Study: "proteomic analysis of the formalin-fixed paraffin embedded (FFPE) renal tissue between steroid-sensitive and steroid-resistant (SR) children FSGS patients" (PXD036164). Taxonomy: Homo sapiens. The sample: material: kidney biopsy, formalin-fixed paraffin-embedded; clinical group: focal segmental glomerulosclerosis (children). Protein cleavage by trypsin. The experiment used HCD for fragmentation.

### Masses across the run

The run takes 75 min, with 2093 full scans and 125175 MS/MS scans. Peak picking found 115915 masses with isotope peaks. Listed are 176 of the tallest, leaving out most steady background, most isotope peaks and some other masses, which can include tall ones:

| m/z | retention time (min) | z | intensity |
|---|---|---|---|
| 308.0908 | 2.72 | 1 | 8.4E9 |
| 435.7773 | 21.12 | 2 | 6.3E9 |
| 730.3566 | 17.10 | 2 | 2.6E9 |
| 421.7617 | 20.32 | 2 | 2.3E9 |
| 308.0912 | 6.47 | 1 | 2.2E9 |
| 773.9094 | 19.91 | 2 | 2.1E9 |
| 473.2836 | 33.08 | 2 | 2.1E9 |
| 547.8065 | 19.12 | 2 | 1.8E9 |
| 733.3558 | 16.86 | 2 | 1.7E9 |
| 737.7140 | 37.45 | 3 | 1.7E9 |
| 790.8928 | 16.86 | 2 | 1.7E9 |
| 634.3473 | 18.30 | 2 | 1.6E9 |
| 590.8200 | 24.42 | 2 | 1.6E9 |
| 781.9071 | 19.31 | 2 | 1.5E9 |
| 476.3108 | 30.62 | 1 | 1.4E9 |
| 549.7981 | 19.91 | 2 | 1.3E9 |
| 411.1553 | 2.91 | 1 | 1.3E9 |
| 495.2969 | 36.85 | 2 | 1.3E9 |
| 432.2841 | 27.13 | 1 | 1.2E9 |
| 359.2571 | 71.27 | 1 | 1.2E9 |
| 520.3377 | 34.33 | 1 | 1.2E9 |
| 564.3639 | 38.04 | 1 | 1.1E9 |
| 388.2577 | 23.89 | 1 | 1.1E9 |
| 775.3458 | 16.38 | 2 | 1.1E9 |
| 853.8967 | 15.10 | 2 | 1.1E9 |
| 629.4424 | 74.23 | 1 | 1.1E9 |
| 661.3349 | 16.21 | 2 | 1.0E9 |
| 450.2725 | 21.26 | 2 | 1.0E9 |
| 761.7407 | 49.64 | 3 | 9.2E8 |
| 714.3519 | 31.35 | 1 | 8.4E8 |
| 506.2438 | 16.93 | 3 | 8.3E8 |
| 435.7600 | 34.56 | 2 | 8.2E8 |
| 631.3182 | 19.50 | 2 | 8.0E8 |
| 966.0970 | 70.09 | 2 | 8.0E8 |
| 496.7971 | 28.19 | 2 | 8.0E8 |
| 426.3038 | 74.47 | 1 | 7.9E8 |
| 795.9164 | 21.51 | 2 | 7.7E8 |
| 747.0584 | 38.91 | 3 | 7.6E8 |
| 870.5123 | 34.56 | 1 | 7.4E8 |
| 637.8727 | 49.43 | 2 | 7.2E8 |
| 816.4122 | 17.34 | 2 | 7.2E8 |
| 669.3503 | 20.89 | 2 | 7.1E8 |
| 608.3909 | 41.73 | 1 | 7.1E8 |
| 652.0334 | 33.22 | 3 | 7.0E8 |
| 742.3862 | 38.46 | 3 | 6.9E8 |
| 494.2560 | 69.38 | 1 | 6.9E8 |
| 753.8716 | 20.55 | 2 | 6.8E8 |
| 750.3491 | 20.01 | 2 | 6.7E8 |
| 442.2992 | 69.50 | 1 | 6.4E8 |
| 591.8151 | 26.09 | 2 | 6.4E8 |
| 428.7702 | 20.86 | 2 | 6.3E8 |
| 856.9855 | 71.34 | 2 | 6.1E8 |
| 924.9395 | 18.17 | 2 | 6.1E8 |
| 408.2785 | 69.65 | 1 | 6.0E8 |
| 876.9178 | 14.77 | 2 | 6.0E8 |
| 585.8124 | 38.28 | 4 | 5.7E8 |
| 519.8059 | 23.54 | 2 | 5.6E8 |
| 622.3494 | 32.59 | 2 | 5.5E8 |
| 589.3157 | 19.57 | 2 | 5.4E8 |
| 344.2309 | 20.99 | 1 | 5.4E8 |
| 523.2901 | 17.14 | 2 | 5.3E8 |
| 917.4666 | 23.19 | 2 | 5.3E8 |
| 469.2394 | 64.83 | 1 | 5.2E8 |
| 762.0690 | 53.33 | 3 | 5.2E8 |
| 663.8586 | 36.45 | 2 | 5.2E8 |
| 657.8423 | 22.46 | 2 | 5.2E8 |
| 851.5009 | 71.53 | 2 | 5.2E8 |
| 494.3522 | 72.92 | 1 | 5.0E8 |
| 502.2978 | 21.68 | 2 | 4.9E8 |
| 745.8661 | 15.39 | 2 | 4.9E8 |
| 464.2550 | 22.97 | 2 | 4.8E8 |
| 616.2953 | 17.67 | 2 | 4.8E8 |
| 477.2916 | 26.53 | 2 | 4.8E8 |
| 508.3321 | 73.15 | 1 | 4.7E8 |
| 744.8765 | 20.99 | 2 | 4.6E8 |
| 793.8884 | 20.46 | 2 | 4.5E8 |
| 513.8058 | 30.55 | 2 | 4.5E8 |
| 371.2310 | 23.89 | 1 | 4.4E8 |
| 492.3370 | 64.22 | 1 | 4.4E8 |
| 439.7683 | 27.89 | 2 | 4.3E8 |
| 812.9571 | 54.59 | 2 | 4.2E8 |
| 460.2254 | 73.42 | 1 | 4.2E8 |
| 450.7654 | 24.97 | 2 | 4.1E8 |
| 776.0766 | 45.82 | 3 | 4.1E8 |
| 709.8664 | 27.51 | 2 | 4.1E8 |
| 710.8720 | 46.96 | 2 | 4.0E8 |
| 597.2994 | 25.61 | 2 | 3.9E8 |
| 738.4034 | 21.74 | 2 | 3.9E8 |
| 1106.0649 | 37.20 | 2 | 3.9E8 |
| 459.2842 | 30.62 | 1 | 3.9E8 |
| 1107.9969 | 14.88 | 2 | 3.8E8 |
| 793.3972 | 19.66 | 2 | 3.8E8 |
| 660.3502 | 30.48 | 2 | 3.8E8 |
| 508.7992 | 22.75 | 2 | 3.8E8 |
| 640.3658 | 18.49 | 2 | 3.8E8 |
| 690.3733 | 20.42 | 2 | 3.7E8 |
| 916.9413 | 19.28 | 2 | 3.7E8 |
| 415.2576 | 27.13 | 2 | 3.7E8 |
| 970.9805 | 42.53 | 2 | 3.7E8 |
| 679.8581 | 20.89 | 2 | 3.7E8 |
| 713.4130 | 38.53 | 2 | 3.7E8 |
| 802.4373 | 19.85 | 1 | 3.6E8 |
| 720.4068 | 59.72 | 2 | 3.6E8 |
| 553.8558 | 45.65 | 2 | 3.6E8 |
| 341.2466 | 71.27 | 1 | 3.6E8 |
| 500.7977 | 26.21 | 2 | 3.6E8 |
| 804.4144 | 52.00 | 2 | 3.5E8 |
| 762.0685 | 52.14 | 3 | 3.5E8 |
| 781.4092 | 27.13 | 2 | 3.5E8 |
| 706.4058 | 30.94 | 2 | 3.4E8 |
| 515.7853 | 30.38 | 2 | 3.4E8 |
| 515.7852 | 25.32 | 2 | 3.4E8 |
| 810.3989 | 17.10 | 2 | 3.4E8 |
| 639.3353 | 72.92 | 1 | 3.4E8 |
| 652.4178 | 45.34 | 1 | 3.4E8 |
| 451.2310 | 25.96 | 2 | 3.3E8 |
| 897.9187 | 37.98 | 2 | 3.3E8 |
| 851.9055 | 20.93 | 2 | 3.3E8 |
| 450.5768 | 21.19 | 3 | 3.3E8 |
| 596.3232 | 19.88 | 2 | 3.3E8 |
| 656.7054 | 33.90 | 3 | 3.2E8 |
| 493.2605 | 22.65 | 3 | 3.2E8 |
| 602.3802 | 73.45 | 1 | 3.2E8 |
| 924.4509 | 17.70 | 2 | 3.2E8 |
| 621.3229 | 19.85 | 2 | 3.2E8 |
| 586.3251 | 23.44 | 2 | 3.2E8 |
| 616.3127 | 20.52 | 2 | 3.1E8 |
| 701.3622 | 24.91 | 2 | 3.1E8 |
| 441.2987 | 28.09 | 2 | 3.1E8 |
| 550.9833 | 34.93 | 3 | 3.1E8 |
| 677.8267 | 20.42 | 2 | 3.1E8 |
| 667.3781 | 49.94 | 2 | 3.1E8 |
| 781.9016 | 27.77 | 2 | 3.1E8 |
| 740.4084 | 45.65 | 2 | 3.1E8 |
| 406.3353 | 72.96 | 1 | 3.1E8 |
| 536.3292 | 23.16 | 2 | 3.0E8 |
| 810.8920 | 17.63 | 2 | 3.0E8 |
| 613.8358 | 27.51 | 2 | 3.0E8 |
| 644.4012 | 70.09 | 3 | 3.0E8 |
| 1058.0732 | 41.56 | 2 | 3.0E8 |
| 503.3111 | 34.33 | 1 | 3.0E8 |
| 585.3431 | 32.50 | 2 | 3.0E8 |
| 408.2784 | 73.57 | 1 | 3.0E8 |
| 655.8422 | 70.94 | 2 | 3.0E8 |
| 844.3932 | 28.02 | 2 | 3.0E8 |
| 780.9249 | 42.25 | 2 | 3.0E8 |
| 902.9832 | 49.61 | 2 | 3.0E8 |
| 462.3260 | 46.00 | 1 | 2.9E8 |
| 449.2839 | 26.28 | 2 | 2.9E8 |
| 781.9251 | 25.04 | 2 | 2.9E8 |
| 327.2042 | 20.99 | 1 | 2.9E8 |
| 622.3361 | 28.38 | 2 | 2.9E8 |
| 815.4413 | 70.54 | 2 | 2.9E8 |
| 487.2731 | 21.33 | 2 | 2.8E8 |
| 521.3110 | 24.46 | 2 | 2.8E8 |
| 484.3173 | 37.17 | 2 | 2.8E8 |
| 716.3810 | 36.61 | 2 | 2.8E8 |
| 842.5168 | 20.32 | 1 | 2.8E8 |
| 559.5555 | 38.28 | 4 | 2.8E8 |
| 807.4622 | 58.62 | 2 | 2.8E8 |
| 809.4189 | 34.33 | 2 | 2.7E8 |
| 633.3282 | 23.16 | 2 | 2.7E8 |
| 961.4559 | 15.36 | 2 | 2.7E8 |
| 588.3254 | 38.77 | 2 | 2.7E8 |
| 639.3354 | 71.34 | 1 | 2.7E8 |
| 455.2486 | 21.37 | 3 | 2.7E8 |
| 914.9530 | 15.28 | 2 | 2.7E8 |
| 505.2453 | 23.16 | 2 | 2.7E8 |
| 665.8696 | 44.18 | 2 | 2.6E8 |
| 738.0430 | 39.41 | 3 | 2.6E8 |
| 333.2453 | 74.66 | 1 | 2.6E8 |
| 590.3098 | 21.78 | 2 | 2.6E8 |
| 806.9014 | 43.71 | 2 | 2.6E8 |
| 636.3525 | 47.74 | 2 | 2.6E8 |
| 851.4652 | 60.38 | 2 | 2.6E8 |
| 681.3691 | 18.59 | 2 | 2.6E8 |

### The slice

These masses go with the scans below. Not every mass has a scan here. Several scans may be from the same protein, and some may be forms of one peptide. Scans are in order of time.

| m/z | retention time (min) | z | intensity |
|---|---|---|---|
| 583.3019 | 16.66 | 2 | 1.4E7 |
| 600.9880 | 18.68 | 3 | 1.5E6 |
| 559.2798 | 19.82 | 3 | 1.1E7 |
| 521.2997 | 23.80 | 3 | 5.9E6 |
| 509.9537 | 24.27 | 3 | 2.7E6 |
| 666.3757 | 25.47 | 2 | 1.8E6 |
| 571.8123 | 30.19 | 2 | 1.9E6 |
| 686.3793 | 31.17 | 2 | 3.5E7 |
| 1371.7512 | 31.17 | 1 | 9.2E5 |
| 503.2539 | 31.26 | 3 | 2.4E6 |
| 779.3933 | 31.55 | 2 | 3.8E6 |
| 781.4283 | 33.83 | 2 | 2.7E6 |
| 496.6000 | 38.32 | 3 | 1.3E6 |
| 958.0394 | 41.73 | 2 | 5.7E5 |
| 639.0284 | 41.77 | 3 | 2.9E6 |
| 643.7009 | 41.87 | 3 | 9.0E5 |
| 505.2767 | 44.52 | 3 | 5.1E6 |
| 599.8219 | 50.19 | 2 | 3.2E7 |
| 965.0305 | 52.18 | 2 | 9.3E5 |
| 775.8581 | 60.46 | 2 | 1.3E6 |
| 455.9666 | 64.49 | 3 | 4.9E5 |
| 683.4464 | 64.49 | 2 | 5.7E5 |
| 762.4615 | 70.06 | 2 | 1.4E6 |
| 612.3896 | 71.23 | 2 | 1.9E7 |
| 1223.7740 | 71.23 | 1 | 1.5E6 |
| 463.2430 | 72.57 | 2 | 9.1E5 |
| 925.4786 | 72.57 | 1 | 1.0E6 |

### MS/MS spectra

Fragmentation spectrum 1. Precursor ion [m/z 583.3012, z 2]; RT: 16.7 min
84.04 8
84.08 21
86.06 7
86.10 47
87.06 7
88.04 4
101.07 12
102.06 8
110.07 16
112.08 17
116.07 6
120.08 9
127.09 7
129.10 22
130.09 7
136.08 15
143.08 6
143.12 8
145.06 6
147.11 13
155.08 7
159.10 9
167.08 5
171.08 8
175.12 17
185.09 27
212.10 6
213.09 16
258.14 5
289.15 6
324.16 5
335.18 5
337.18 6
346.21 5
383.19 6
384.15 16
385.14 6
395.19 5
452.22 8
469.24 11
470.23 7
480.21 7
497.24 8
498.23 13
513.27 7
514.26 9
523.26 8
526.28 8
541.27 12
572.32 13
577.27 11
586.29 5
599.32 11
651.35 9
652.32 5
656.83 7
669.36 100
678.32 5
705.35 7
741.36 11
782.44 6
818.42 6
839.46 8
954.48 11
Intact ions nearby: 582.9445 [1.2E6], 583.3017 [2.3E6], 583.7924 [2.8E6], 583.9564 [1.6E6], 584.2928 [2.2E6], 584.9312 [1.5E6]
Sequences that fit:
#1 DPNGLPPEAQK 0.99
From: Retinol-binding protein 4 (RBP4, P02753)
Ions assigned:
  84.04 immonium E-H2O
  84.08 immonium K-NH3
  86.10 immonium L/I
  87.06 immonium N
  88.04 a1
  101.07 immonium Q
  102.06 immonium E
  129.10 y1-H2O
  130.09 y1-NH3
  147.11 y1
  185.09 a2
  212.10 internal-PN
  213.09 b2
  258.14 y2-NH3
  324.16 internal-PPE
  335.18 y6++
  346.21 y3
  384.15 b4
  395.19 internal-PPEA
  469.24 a5
  480.21 b5-NH3
  497.24 b5
  572.32 y5
  577.27 b6-NH3
  651.35 y6-H2O
  652.32 y6-NH3
  669.36 y6
  782.44 y7
  839.46 y8

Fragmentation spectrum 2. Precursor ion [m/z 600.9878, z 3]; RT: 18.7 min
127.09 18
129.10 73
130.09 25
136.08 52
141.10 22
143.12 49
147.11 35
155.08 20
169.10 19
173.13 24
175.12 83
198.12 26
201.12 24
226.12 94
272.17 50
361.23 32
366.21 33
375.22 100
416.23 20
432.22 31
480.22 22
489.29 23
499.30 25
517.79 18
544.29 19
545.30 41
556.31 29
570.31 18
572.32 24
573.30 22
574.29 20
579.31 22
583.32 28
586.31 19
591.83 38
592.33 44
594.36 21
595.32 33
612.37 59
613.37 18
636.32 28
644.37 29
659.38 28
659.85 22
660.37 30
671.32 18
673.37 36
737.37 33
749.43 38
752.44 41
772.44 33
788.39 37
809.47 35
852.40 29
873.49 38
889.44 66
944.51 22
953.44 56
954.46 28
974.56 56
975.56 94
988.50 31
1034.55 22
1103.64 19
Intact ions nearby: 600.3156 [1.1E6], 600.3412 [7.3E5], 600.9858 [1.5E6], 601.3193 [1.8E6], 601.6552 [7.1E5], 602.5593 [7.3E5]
Sequences that fit:
#1 EK[+14.0157]NLLHVTDTGVGM[+15.9949]TR 0.65
#2 E[+14.0157]KNLLHVTDTGVGM[+15.9949]TR 0.25
The fragments leave the site open.
From: Endoplasmin (HSP90B1, P14625)
Ions assigned, taking the likeliest candidate:
  175.12 y1
  366.21 b6-H2O++
  375.22 b6++
  416.23 y4-CH4SO
  480.22 y4
  499.30 b4
  572.32 y6-CH4SO
  579.31 y5
  583.32 b10++
  594.36 b5-H2O
  595.32 precursor-NH3+++
  612.37 b5
  636.32 y6
  673.37 y7-CH4SO
  737.37 y7
  749.43 b6
  788.39 y8-CH4SO
  852.40 y8
  889.44 y9-CH4SO
  953.44 y9

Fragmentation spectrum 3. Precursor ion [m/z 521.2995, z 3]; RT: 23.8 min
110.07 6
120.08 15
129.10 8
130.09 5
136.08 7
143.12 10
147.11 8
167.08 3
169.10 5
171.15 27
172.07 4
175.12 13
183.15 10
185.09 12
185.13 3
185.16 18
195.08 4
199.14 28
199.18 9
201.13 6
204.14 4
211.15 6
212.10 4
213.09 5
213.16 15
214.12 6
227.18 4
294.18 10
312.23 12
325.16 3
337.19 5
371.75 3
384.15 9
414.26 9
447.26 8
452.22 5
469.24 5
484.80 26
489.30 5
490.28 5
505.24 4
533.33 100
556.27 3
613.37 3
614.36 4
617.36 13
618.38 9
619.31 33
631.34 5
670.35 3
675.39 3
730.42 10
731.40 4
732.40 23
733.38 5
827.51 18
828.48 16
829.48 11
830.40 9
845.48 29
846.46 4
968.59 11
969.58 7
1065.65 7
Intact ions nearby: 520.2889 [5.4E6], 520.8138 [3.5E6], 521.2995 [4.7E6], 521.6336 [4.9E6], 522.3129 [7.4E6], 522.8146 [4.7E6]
Against scan 1, the neutral mass is about 396.29 Da heavier. Shared peaks include that scan's b2 and b4. Moved by the same mass, divided by the ion's charge: scan 1's y5 to 968.59 (y8 here), y6 to 1065.65 (y9 here), y6++ to 533.33 (y9++ here).
Sequences that fit:
#1 DPNGLPPEAQK[+28.0313]IVR 0.80
From: Retinol-binding protein 4 (RBP4, P02753), if the peptide is right
Ions assigned:
  175.12 y1
  185.09 a2
  195.08 b2-H2O
  213.09 b2
  371.75 y6++
  384.15 b4
  484.80 y8++
  533.33 y9++
  618.38 y11++
  675.39 y12++
  968.59 y8
  1065.65 y9

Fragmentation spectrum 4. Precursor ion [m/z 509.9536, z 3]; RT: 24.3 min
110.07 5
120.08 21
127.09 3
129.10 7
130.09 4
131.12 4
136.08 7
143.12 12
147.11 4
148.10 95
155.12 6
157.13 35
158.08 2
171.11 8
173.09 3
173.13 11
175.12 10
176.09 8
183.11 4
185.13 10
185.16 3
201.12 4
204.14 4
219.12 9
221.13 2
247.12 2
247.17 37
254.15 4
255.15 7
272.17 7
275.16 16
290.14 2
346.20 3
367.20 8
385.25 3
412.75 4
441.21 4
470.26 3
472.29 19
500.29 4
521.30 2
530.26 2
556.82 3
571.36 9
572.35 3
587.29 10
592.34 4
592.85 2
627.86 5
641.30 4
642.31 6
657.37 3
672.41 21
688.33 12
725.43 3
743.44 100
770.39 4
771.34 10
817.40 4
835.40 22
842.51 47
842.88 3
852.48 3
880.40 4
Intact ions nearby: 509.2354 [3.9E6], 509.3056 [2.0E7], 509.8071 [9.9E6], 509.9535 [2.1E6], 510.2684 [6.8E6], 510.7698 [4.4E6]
Sequences that fit:
#1 LC[+57.0215]AAAASILGK[+14.0157]PADR 0.35
From: D-dopachrome decarboxylase (DDT, P30046) (or a close relative), if the peptide is right
Ions assigned:
  175.12 y1
  290.14 y2
  441.21 y4-NH3
  521.30 y10++
  556.82 y11++
  592.34 y12++
  627.86 y13++
  657.37 y6

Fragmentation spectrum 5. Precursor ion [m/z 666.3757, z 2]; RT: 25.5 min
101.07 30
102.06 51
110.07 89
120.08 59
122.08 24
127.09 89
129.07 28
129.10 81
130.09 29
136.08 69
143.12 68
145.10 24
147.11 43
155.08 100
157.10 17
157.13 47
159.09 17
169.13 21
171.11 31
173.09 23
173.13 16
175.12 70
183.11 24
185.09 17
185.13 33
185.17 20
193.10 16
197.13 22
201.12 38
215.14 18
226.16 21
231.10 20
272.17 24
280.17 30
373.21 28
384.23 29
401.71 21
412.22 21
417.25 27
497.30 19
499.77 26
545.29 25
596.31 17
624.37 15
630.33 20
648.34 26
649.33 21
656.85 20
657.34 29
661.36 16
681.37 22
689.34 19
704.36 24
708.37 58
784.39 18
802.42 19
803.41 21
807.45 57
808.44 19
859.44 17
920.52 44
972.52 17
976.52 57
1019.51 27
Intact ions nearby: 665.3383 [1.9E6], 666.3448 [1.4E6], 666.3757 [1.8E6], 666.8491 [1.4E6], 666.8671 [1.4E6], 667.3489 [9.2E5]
Sequences that fit:
#1 GPSGLLVYQGK[+27.9949]GK 0.80
From: NADH-cytochrome b5 reductase 3 (CYB5R3, P00387), if the peptide is right
Ions assigned:
  101.07 immonium Q
  127.09 a2
  129.10 y1-H2O
  130.09 y1-NH3
  136.08 immonium Y
  147.11 y1
  155.08 b2
  384.23 a5
  412.22 b5
  417.25 y4
  624.37 b7
  708.37 y6
  807.45 y7
  920.52 y8
  972.52 b10

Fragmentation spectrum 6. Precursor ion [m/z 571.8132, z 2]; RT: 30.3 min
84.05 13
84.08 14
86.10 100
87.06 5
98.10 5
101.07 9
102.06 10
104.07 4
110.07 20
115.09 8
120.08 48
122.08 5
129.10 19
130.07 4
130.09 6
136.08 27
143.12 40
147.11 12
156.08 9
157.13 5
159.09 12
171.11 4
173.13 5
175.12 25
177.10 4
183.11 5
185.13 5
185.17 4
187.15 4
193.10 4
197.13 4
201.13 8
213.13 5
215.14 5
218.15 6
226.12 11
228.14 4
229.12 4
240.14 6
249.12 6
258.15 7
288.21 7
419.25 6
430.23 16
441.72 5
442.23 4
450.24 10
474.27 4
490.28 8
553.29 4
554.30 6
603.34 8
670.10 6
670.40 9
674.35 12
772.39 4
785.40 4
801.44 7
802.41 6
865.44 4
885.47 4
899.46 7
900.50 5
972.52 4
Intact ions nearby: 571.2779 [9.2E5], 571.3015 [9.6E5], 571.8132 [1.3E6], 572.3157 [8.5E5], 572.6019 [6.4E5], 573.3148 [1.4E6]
Sequences that fit:
#1 [+57.0215]-LSLNIDPDAK 0.75
From: Endoplasmin (HSP90B1, P14625), if the peptide is right
Ions assigned:
  84.08 immonium K-NH3
  86.10 immonium L/I
  87.06 immonium N
  129.10 y1-H2O
  130.09 y1-NH3
  143.12 a1
  147.11 y1
  171.11 b1
  201.13 y2-NH3
  218.15 y2
  240.14 b2-H2O
  258.15 b2
  430.23 y4
  772.39 y7
  885.47 y8
  972.52 y9

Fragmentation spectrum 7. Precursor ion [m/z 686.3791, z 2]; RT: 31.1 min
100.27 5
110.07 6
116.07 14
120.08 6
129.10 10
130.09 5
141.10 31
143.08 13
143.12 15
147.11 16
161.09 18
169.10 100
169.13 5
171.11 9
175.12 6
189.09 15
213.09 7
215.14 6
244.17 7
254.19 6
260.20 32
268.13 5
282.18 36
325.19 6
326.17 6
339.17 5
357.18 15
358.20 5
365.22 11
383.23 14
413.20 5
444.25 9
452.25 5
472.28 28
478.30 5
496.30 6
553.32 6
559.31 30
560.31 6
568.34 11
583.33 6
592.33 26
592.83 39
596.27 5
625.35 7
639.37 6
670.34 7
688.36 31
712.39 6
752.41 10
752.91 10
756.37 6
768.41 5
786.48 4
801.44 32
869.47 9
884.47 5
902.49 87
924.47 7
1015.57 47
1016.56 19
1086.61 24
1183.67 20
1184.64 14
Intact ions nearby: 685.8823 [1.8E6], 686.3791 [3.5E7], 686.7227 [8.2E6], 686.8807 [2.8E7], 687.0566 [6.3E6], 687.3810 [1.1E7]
Sequences that fit:
#1 STPAITLESPDIK 0.99
From: NADH-cytochrome b5 reductase 3 (CYB5R3, P00387)
Ions assigned:
  129.10 y1-H2O
  130.09 y1-NH3
  141.10 internal-PA-CO
  147.11 y1
  161.09 a2
  169.10 internal-PA
  189.09 b2
  213.09 internal-PD
  215.14 internal-IT
  260.20 y2
  268.13 b3-H2O
  282.18 internal-PAI
  326.17 internal-PDI
  339.17 b4-H2O
  357.18 b4
  358.20 y3-NH3
  383.23 internal-TPAI
  413.20 internal-SPDI
  452.25 b5-H2O
  472.28 y4
  559.31 y5
  583.33 y11-H2O++
  592.33 y11++
  670.34 y6-H2O
  688.36 y6
  801.44 y7
  884.47 y8-H2O
  902.49 y8
  1015.57 y9
  1086.61 y10
  1183.67 y11

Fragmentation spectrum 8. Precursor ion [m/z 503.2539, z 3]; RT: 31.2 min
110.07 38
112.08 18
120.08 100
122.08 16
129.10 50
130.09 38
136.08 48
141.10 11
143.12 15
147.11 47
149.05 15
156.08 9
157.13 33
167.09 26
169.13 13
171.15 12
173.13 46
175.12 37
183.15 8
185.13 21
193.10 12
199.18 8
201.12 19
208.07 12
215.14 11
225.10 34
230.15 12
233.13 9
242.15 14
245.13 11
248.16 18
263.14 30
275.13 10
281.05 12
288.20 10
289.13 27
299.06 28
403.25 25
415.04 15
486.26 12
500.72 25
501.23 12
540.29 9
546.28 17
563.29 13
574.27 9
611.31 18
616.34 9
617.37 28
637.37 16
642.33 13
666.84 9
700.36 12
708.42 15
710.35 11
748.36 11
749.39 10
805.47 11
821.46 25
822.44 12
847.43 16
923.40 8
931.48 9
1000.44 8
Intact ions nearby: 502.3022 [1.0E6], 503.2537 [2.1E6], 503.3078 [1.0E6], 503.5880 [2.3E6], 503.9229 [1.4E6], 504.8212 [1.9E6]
Sequences that fit:
#1 SHSAH[+57.0215]FFEFLTK 0.85
From: D-dopachrome decarboxylase (DDT, P30046) (or a close relative)
Ions assigned:
  110.07 immonium H
  120.08 immonium F
  129.10 y1-H2O
  130.09 y1-NH3
  147.11 y1
  225.10 b2
  230.15 y2-H2O
  248.16 y2
  289.13 b5++
  500.72 b8++
  563.29 y8++
  642.33 y10++
  931.48 y7
  1000.44 b8

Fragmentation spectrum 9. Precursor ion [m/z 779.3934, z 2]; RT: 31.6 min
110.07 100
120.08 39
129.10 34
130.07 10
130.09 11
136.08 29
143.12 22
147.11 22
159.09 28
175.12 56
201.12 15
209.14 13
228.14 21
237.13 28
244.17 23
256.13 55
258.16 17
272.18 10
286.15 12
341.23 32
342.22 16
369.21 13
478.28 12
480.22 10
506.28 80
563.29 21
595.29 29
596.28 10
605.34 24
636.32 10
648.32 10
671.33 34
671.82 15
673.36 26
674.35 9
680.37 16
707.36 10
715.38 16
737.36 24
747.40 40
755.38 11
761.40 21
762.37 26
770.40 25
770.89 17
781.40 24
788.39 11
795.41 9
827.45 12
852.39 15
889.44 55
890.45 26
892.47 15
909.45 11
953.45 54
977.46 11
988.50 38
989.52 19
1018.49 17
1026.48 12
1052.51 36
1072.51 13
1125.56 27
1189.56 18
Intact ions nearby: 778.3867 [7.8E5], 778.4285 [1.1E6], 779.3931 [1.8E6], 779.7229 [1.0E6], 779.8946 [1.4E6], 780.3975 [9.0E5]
Sequences that fit:
#1 [+27.9949]-NLLHVTDTGVGM[+15.9949]TR 0.85
From: Endoplasmin (HSP90B1, P14625)
Ions assigned:
  110.07 immonium H
  175.12 y1
  228.14 a2
  256.13 b2
  258.16 y2-H2O
  369.21 b3
  480.22 y4
  506.28 b4
  563.29 y11-CH4SO++
  595.29 y11++
  605.34 b5
  636.32 y6
  673.36 y7-CH4SO
  737.36 y7
  747.40 precursor-CH4SO++
  788.39 y8-CH4SO
  852.39 y8
  889.44 y9-CH4SO
  953.45 y9
  1052.51 y10
  1189.56 y11

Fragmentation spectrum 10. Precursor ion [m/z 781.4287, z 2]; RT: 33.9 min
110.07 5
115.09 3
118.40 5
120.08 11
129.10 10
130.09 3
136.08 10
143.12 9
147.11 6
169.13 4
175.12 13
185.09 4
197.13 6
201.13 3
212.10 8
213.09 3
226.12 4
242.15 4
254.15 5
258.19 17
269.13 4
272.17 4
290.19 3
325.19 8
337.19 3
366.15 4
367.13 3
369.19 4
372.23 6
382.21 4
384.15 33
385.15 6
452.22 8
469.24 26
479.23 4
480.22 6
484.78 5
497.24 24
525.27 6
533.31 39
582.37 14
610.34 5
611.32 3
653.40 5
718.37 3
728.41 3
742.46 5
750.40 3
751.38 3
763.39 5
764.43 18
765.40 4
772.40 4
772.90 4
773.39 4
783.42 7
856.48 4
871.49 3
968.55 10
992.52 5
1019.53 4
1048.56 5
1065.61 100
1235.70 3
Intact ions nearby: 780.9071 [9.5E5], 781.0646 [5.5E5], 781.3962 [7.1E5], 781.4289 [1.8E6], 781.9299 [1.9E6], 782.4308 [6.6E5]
Relative to scan 1, the neutral mass is about 396.26 Da heavier. Recurring here: that scan's b2, b4 and b5. Shifted by that mass, divided by the ion's charge: that scan's y3 to 742.46 (y6 here), y5 to 968.55 (y8 here), y6 to 1065.61 (y9 here), y6++ to 533.31 (y9++ here), y8 to 1235.70 (y11 here).
Sequences that fit:
#1 DPNGLPPEAQK[+27.9949]IVR 0.85
From: Retinol-binding protein 4 (RBP4, P02753)
Ions assigned:
  175.12 y1
  185.09 a2
  212.10 internal-PN
  213.09 b2
  269.13 internal-PNG
  366.15 b4-H2O
  382.21 internal-PNGL
  384.15 b4
  469.24 a5
  479.23 b5-H2O
  484.78 y8++
  497.24 b5
  533.31 y9++
  742.46 y6
  871.49 y7
  968.55 y8
  1065.61 y9
  1235.70 y11

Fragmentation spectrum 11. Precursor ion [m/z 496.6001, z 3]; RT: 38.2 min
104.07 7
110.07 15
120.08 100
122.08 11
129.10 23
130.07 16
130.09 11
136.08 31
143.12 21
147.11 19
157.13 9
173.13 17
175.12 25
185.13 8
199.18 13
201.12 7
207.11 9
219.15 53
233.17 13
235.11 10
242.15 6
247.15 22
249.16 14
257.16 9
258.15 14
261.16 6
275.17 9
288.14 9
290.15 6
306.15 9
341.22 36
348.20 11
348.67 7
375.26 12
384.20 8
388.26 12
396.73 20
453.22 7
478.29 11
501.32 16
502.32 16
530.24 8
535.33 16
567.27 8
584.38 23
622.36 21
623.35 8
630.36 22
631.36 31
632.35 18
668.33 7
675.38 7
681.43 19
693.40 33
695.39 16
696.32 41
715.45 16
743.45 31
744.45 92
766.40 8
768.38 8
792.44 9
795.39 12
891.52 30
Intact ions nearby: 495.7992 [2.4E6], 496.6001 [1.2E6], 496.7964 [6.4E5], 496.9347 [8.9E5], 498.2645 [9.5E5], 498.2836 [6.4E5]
Sequences that fit:
#1 M[+15.9949]K[+14.0157]YWGVASFLQK 0.90
From: Retinol-binding protein 4 (RBP4, P02753)
Ions assigned:
  120.08 immonium F
  129.10 y1-H2O
  130.09 y1-NH3
  136.08 immonium Y
  147.11 y1
  257.16 y2-H2O
  258.15 y2-NH3
  275.17 y2
  288.14 internal-ASF-H2O
  290.15 b2
  306.15 internal-ASF
  348.20 internal-SFL
  388.26 y3
  453.22 b3
  535.33 y4
  622.36 y5
  668.33 a5
  693.40 y6
  696.32 b5
  795.39 b6

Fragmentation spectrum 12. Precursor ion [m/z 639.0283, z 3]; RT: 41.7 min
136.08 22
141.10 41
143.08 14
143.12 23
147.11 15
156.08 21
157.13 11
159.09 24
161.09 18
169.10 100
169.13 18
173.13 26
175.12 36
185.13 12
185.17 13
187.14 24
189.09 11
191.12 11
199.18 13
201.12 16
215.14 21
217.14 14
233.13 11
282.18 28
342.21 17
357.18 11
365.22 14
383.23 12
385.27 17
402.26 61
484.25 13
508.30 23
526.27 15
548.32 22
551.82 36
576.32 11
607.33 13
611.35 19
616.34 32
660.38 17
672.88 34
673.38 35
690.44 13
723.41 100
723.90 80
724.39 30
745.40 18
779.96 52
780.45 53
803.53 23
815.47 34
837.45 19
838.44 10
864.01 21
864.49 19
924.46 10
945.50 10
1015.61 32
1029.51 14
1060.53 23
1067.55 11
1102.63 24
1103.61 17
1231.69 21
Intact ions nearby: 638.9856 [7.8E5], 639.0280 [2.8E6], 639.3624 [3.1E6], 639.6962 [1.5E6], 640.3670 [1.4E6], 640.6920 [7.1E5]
Against scan 7, this peptide measures about 543.32 Da heavier. The peaks in common include scan 7's b2 and b4. Shifted by that mass: scan 7's y1 to 690.44 (y5 here), y2 to 803.53 (y6 here), y4 to 1015.61 (y8 here), y5 to 1102.63 (y9 here), y6 to 1231.69 (y10 here).
Sequences that fit:
#1 STPAITLESPDIK[+14.0157]YPLR 0.90
From: NADH-cytochrome b5 reductase 3 (CYB5R3, P00387)
Ions assigned:
  136.08 immonium Y
  161.09 a2
  175.12 y1
  189.09 b2
  282.18 internal-PAI
  357.18 b4
  383.23 internal-TPAI
  402.26 y6++
  508.30 y8++
  548.32 y4
  551.82 y9++
  607.33 y10-H2O++
  616.34 y10++
  672.88 y11++
  673.38 y11++ iso1
  690.44 y5
  723.41 y12++
  779.96 y13++
  803.53 y6
  815.47 y14++
  864.01 y15++
  1015.61 y8
  1102.63 y9
  1231.69 y10

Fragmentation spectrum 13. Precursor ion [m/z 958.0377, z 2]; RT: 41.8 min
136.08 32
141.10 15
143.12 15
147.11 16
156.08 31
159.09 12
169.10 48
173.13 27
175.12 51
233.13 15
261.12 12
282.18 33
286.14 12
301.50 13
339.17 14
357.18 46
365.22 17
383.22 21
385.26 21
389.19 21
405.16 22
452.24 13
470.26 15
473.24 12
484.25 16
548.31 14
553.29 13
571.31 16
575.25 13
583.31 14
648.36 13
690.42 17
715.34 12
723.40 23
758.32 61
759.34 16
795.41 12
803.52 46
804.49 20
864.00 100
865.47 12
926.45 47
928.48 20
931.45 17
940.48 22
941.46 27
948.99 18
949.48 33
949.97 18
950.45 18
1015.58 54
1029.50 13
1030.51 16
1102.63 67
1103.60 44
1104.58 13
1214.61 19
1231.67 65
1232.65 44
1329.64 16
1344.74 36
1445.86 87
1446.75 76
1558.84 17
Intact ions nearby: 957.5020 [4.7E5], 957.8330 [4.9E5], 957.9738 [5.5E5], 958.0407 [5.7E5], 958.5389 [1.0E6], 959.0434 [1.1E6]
Same neutral mass as scan 12, at another charge and at about the same time. The peaks in common include that scan's b4, y1, y4, y6, y9, y10, y12++ and y15++.
Sequences that fit:
#1 STPAITLESPDIK[+14.0157]YPLR 0.85
From: NADH-cytochrome b5 reductase 3 (CYB5R3, P00387)
Ions assigned:
  136.08 immonium Y
  175.12 y1
  282.18 internal-PAI
  286.14 b3
  339.17 b4-H2O
  357.18 b4
  385.26 y3
  452.24 b5-H2O
  470.26 b5
  548.31 y4
  553.29 b6-H2O
  571.31 b6
  723.40 y12++
  803.52 y6
  864.00 y15++
  1015.58 y8
  1102.63 y9
  1231.67 y10
  1344.74 y11

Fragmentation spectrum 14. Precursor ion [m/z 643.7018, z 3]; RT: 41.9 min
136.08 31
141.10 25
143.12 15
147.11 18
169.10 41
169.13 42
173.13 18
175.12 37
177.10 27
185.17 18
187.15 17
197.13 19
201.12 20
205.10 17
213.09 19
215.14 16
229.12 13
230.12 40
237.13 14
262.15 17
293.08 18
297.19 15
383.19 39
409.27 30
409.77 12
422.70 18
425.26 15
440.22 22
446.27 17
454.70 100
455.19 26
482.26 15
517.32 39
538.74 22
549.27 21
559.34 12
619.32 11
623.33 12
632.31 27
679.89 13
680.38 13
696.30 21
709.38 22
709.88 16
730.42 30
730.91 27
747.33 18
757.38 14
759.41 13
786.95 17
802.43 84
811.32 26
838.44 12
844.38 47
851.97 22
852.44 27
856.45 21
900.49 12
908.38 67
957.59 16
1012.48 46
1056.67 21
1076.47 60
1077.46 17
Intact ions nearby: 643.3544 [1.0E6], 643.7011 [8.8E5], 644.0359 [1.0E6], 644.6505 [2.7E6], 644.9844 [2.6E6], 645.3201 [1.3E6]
Sequences that fit:
#1 STPAITLESPDIK[+28.0313]YPLR 0.35
From: NADH-cytochrome b5 reductase 3 (CYB5R3, P00387), if the peptide is right
Ions assigned:
  136.08 immonium Y
  175.12 y1
  409.27 y6++
  623.33 y10++
  679.89 y11++
  730.42 y12++
  786.95 y13++

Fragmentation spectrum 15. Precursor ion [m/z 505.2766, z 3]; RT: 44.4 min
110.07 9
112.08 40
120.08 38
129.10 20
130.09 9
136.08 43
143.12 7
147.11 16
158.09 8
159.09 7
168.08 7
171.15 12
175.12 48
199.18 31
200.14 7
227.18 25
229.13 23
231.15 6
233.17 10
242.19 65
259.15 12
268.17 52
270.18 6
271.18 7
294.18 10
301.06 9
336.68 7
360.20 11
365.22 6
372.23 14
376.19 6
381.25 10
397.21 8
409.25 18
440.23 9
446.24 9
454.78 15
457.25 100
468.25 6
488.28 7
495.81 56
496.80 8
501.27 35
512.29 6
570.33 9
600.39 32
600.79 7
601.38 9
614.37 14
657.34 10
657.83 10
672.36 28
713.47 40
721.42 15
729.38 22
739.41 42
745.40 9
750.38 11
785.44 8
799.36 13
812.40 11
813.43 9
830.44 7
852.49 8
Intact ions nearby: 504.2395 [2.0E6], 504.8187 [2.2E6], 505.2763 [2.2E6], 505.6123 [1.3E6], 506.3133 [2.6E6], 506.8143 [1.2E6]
Sequences that fit: no peptide assigned

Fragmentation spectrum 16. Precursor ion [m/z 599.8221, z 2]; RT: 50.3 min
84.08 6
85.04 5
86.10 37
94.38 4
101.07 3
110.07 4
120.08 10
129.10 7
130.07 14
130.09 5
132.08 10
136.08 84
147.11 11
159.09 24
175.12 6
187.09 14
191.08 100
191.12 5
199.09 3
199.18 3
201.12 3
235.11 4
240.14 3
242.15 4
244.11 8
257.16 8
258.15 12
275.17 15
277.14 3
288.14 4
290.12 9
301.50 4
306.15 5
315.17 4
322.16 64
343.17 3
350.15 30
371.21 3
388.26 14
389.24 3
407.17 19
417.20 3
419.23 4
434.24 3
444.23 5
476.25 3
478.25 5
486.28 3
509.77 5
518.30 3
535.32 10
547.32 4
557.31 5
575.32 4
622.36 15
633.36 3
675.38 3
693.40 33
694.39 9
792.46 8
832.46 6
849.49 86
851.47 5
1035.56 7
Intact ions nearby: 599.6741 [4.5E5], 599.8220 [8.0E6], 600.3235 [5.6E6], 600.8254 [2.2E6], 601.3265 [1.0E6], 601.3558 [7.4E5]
Against scan 11, the neutral mass is about 289.15 Da lighter. Shared peaks include that scan's y1, y2, y3, y4, y5 and y6. Shifted by that mass: scan 11's b5 to 407.17 (b3 here).
Sequences that fit:
#1 YWGVASFLQK 0.99
From: Retinol-binding protein 4 (RBP4, P02753)
Ions assigned:
  84.08 immonium K-NH3
  86.10 immonium L/I
  101.07 immonium Q
  120.08 immonium F
  129.10 y1-H2O
  130.09 y1-NH3
  136.08 immonium Y
  147.11 y1
  159.09 immonium W
  235.11 internal-SF
  242.15 internal-LQ
  244.11 internal-WG
  257.16 y2-H2O
  258.15 y2-NH3
  275.17 y2
  288.14 internal-ASF-H2O
  306.15 internal-ASF
  322.16 a2
  343.17 internal-WGV
  350.15 b2
  388.26 y3
  407.17 b3
  419.23 internal-ASFL
  476.25 internal-SFLQ
  509.77 y9-NH3++
  518.30 y4-NH3
  535.32 y4
  622.36 y5
  675.38 y6-H2O
  693.40 y6
  792.46 y7
  832.46 y8-NH3
  849.49 y8
  1035.56 y9

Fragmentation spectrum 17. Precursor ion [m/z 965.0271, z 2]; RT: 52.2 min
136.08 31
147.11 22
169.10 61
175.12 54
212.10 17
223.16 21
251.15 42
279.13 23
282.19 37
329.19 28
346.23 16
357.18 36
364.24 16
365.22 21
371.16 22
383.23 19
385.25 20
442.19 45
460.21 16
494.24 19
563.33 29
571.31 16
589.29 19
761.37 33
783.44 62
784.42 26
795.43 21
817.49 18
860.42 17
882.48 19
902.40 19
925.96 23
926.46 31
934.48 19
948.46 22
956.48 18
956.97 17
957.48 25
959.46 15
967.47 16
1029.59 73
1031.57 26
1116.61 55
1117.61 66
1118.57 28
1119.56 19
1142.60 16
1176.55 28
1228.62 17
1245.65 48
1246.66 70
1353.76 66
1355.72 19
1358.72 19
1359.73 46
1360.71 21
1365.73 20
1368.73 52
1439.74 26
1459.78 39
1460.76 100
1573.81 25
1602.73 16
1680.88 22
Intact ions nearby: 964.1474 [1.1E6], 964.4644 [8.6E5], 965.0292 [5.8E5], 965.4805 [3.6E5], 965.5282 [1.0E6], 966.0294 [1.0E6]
Against scan 12, this peptide measures about 13.98 Da heavier. Recurring here: scan 12's b4 and y1. Moved by the same mass: scan 12's y6 to 817.49, y8 to 1029.59, y9 to 1116.61, y10 to 1245.65.
Sequences that fit:
#1 STPAITLESPDIK[+27.9949]YPLR 0.85
From: NADH-cytochrome b5 reductase 3 (CYB5R3, P00387)
Ions assigned:
  136.08 immonium Y
  175.12 y1
  357.18 b4
  383.23 internal-TPAI
  385.25 y3
  571.31 b6
  795.43 b8-H2O
  817.49 y6
  1029.59 y8
  1116.61 y9
  1117.61 y9 iso1
  1228.62 y10-NH3
  1245.65 y10
  1246.66 y10 iso1
  1358.72 y11
  1459.78 y12

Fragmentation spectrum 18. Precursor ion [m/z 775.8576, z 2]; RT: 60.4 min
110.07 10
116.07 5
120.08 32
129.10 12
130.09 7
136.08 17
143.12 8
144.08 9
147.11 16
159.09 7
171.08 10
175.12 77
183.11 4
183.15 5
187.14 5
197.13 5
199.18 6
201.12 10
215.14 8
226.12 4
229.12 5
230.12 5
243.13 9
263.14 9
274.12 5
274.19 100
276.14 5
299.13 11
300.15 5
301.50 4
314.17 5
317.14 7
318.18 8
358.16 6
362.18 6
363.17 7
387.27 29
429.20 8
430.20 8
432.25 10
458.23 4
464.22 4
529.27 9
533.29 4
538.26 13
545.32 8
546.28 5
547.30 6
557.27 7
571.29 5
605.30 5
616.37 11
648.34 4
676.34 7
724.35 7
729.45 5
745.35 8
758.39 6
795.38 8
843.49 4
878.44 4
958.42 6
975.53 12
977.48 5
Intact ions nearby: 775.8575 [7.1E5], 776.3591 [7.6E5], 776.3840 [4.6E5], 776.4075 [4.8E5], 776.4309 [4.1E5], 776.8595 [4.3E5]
Sequences that fit:
#1 STQFEYAWC[+47.9847]LVR 0.90
From: Mitochondrial fission 1 protein (FIS1, Q9Y3D6)
Ions assigned:
  120.08 immonium F
  136.08 immonium Y
  159.09 immonium W
  171.08 b2-H2O
  175.12 y1
  230.12 internal-TQ
  274.19 y2
  276.14 internal-QF
  299.13 b3-H2O
  317.14 b3
  387.27 y3
  464.22 b4
  538.26 y4
  724.35 y5
  795.38 y6

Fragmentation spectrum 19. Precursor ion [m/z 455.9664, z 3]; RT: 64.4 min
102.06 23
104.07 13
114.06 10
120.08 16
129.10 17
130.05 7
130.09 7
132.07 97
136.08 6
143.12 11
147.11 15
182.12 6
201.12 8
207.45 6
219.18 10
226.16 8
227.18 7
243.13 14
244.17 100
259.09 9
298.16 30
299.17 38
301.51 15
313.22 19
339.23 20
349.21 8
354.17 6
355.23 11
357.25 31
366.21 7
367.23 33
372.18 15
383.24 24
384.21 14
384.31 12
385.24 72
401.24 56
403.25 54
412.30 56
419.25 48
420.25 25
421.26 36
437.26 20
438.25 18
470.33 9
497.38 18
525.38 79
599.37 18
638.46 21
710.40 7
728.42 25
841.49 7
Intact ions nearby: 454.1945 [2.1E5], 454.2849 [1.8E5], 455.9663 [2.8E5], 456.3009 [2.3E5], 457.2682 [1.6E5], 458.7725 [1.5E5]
Sequences that fit:
#1 K[+14.0157]GIVLLEELLPK 0.90
From: Mitochondrial fission 1 protein (FIS1, Q9Y3D6)
Ions assigned:
  102.06 immonium E
  129.10 y1-H2O
  130.09 y1-NH3
  147.11 y1
  226.16 y2-H2O
  244.17 y2
  313.22 b3
  354.17 internal-LEE-H2O
  357.25 y3
  372.18 internal-LEE
  412.30 b4
  421.26 y7++
  470.33 y4
  497.38 a5
  525.38 b5
  599.37 y5
  638.46 b6
  710.40 y6-H2O
  728.42 y6
  841.49 y7

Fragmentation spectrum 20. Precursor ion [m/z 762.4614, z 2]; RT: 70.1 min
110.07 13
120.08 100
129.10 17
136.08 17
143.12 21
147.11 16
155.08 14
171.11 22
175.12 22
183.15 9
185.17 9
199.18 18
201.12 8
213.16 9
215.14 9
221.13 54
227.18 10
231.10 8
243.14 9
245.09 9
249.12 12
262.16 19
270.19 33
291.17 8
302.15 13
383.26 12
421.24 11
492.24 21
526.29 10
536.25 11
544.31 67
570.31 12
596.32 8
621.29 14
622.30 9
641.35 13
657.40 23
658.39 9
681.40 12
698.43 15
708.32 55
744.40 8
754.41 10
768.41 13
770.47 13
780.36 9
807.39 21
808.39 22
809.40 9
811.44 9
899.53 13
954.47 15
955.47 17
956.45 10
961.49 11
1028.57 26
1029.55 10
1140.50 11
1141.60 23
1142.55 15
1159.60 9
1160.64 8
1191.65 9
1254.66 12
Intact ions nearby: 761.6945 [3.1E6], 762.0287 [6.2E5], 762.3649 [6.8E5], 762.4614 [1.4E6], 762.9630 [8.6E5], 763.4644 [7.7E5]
Sequences that fit:
#1 GIVLLEELLPK[+27.9949]GSK 0.90
From: Mitochondrial fission 1 protein (FIS1, Q9Y3D6)
Ions assigned:
  129.10 y1-H2O
  143.12 a2
  147.11 y1
  171.11 b2
  270.19 b3
  291.17 y3
  383.26 b4
  526.29 y5-H2O
  544.31 y5
  657.40 y6
  770.47 y7
  899.53 y8
  1028.57 y9

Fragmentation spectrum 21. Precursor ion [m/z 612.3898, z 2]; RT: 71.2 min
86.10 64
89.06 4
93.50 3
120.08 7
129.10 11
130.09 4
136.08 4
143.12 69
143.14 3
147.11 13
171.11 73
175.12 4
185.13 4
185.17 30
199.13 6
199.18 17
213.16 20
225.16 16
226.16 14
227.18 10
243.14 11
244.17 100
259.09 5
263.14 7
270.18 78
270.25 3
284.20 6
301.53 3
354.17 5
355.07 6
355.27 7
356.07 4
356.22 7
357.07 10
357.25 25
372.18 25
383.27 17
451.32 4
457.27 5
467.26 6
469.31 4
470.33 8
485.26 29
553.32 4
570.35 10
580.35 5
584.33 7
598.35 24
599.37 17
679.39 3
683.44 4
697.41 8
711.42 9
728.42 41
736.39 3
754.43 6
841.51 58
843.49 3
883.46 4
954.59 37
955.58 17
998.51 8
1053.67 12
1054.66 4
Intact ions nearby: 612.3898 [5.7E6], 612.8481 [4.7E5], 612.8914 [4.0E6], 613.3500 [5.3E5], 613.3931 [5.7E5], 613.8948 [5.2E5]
Compared with scan 19, the neutral mass is about 142.11 Da lighter. Recurring here: scan 19's y1, y2, y3, y4, y5, y6 and y7. Shifted by that mass: scan 19's b3 to 171.11 (b2 here), b4 to 270.18 (b3 here), b5 to 383.27 (b4 here).
Sequences that fit:
#1 GIVLLEELLPK 0.99
From: Mitochondrial fission 1 protein (FIS1, Q9Y3D6)
Ions assigned:
  86.10 immonium L/I
  129.10 y1-H2O
  130.09 y1-NH3
  143.12 a2
  147.11 y1
  171.11 b2
  185.17 internal-IV-CO
  199.18 internal-LL-CO
  213.16 internal-IV
  226.16 y2-H2O
  227.18 internal-LL
  243.14 internal-LE
  244.17 y2
  259.09 internal-EE
  270.18 b3
  354.17 internal-LEE-H2O
  355.27 a4
  356.22 internal-LLE
  357.25 y3
  372.18 internal-LEE
  383.27 b4
  470.33 y4
  485.26 internal-LLEE
  599.37 y5
  728.42 y6
  754.43 b7
  841.51 y7
  954.59 y8
  1053.67 y9

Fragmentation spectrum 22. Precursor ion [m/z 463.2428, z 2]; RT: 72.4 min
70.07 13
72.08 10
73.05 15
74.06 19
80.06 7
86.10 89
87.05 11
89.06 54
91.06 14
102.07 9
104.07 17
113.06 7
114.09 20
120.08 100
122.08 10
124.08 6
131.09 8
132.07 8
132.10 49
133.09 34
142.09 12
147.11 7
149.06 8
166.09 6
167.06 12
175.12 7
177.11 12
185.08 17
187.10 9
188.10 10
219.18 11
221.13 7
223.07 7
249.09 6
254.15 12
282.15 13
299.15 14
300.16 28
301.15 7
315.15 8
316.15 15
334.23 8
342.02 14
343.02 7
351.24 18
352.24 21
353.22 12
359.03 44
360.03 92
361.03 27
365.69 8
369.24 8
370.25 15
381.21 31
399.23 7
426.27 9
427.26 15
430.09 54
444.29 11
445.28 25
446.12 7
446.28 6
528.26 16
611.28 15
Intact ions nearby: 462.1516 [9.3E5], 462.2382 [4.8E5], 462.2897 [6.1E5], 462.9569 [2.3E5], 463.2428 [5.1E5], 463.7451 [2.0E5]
Sequences that fit:
#1 [+27.9949]-IGTVM[+15.9949]TFL 0.90
From: D-dopachrome decarboxylase (DDT, P30046)
Ions assigned:
  72.08 immonium V
  74.06 immonium T
  86.10 immonium L/I
  114.09 a1
  120.08 immonium F
  132.10 y1
  142.09 b1
  282.15 b3-H2O
  300.16 b3
  381.21 b4-H2O
  399.23 b4
  528.26 b5-H2O

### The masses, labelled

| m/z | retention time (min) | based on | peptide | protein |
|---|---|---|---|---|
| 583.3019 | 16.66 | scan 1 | DPNGLPPEAQK | RBP4 |
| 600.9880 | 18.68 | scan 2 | EK[+14.0157]NLLHVTDTGVGM[+15.9949]TR (site uncertain) | HSP90B1 |
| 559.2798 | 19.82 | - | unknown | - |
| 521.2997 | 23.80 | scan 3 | DPNGLPPEAQK[+28.0313]IVR (uncertain) | RBP4, if the peptide is right |
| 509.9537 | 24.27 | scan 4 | LC[+57.0215]AAAASILGK[+14.0157]PADR (only a guess) | DDT (or a close relative), if the peptide is right |
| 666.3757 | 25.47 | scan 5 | GPSGLLVYQGK[+27.9949]GK (uncertain) | CYB5R3, if the peptide is right |
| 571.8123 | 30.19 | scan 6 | [+57.0215]-LSLNIDPDAK (uncertain) | HSP90B1, if the peptide is right |
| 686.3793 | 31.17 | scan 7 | STPAITLESPDIK | CYB5R3 |
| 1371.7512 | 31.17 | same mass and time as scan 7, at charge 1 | STPAITLESPDIK | CYB5R3 |
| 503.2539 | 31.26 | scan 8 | SHSAH[+57.0215]FFEFLTK | DDT (or a close relative) |
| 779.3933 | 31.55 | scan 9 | [+27.9949]-NLLHVTDTGVGM[+15.9949]TR | HSP90B1 |
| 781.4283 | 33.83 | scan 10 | DPNGLPPEAQK[+27.9949]IVR | RBP4 |
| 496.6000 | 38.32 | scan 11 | M[+15.9949]K[+14.0157]YWGVASFLQK | RBP4 |
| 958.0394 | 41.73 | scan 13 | STPAITLESPDIK[+14.0157]YPLR | CYB5R3 |
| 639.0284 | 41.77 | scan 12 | STPAITLESPDIK[+14.0157]YPLR | CYB5R3 |
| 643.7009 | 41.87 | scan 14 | STPAITLESPDIK[+28.0313]YPLR (only a guess) | CYB5R3, if the peptide is right |
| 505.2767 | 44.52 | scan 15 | unknown | - |
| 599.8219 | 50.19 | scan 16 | YWGVASFLQK | RBP4 |
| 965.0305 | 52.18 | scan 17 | STPAITLESPDIK[+27.9949]YPLR | CYB5R3 |
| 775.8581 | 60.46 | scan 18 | STQFEYAWC[+47.9847]LVR | FIS1 |
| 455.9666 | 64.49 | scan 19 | K[+14.0157]GIVLLEELLPK | FIS1 |
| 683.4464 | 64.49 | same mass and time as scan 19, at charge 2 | K[+14.0157]GIVLLEELLPK | FIS1 |
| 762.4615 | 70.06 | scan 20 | GIVLLEELLPK[+27.9949]GSK | FIS1 |
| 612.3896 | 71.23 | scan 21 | GIVLLEELLPK | FIS1 |
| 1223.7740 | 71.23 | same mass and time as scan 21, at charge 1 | GIVLLEELLPK | FIS1 |
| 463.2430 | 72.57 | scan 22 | [+27.9949]-IGTVM[+15.9949]TFL | DDT |
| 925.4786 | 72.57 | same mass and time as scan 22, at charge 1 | [+27.9949]-IGTVM[+15.9949]TFL | DDT |

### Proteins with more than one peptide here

- Scans 1, 10, 11 and 16: 4 peptides of Retinol-binding protein 4 (RBP4, P02753). These scans cover residues 106-117 and 158-171 of its 201 residues. Scan 3 may belong here too.
- Scans 2 and 9: 2 peptides of Endoplasmin (HSP90B1, P14625). These scans cover residues 141-156 of its 803 residues. Scan 6 may belong here too.
- Scans 7, 12, 13 and 17: 2 peptides of NADH-cytochrome b5 reductase 3 (CYB5R3, P00387). These scans cover residues 30-46 of its 301 residues. Scans 5 and 14 may belong here too.
- Scans 8 and 22: 2 peptides of D-dopachrome decarboxylase (DDT, P30046). These scans cover residues 76-87 and 111-118 of its 118 residues. 1 of the peptides could also come from a close relative. Scan 4 may belong here too.
- Scans 18, 19, 20 and 21: 4 peptides of Mitochondrial fission 1 protein (FIS1, Q9Y3D6). These scans cover residues 33-44 and 53-67 of its 152 residues.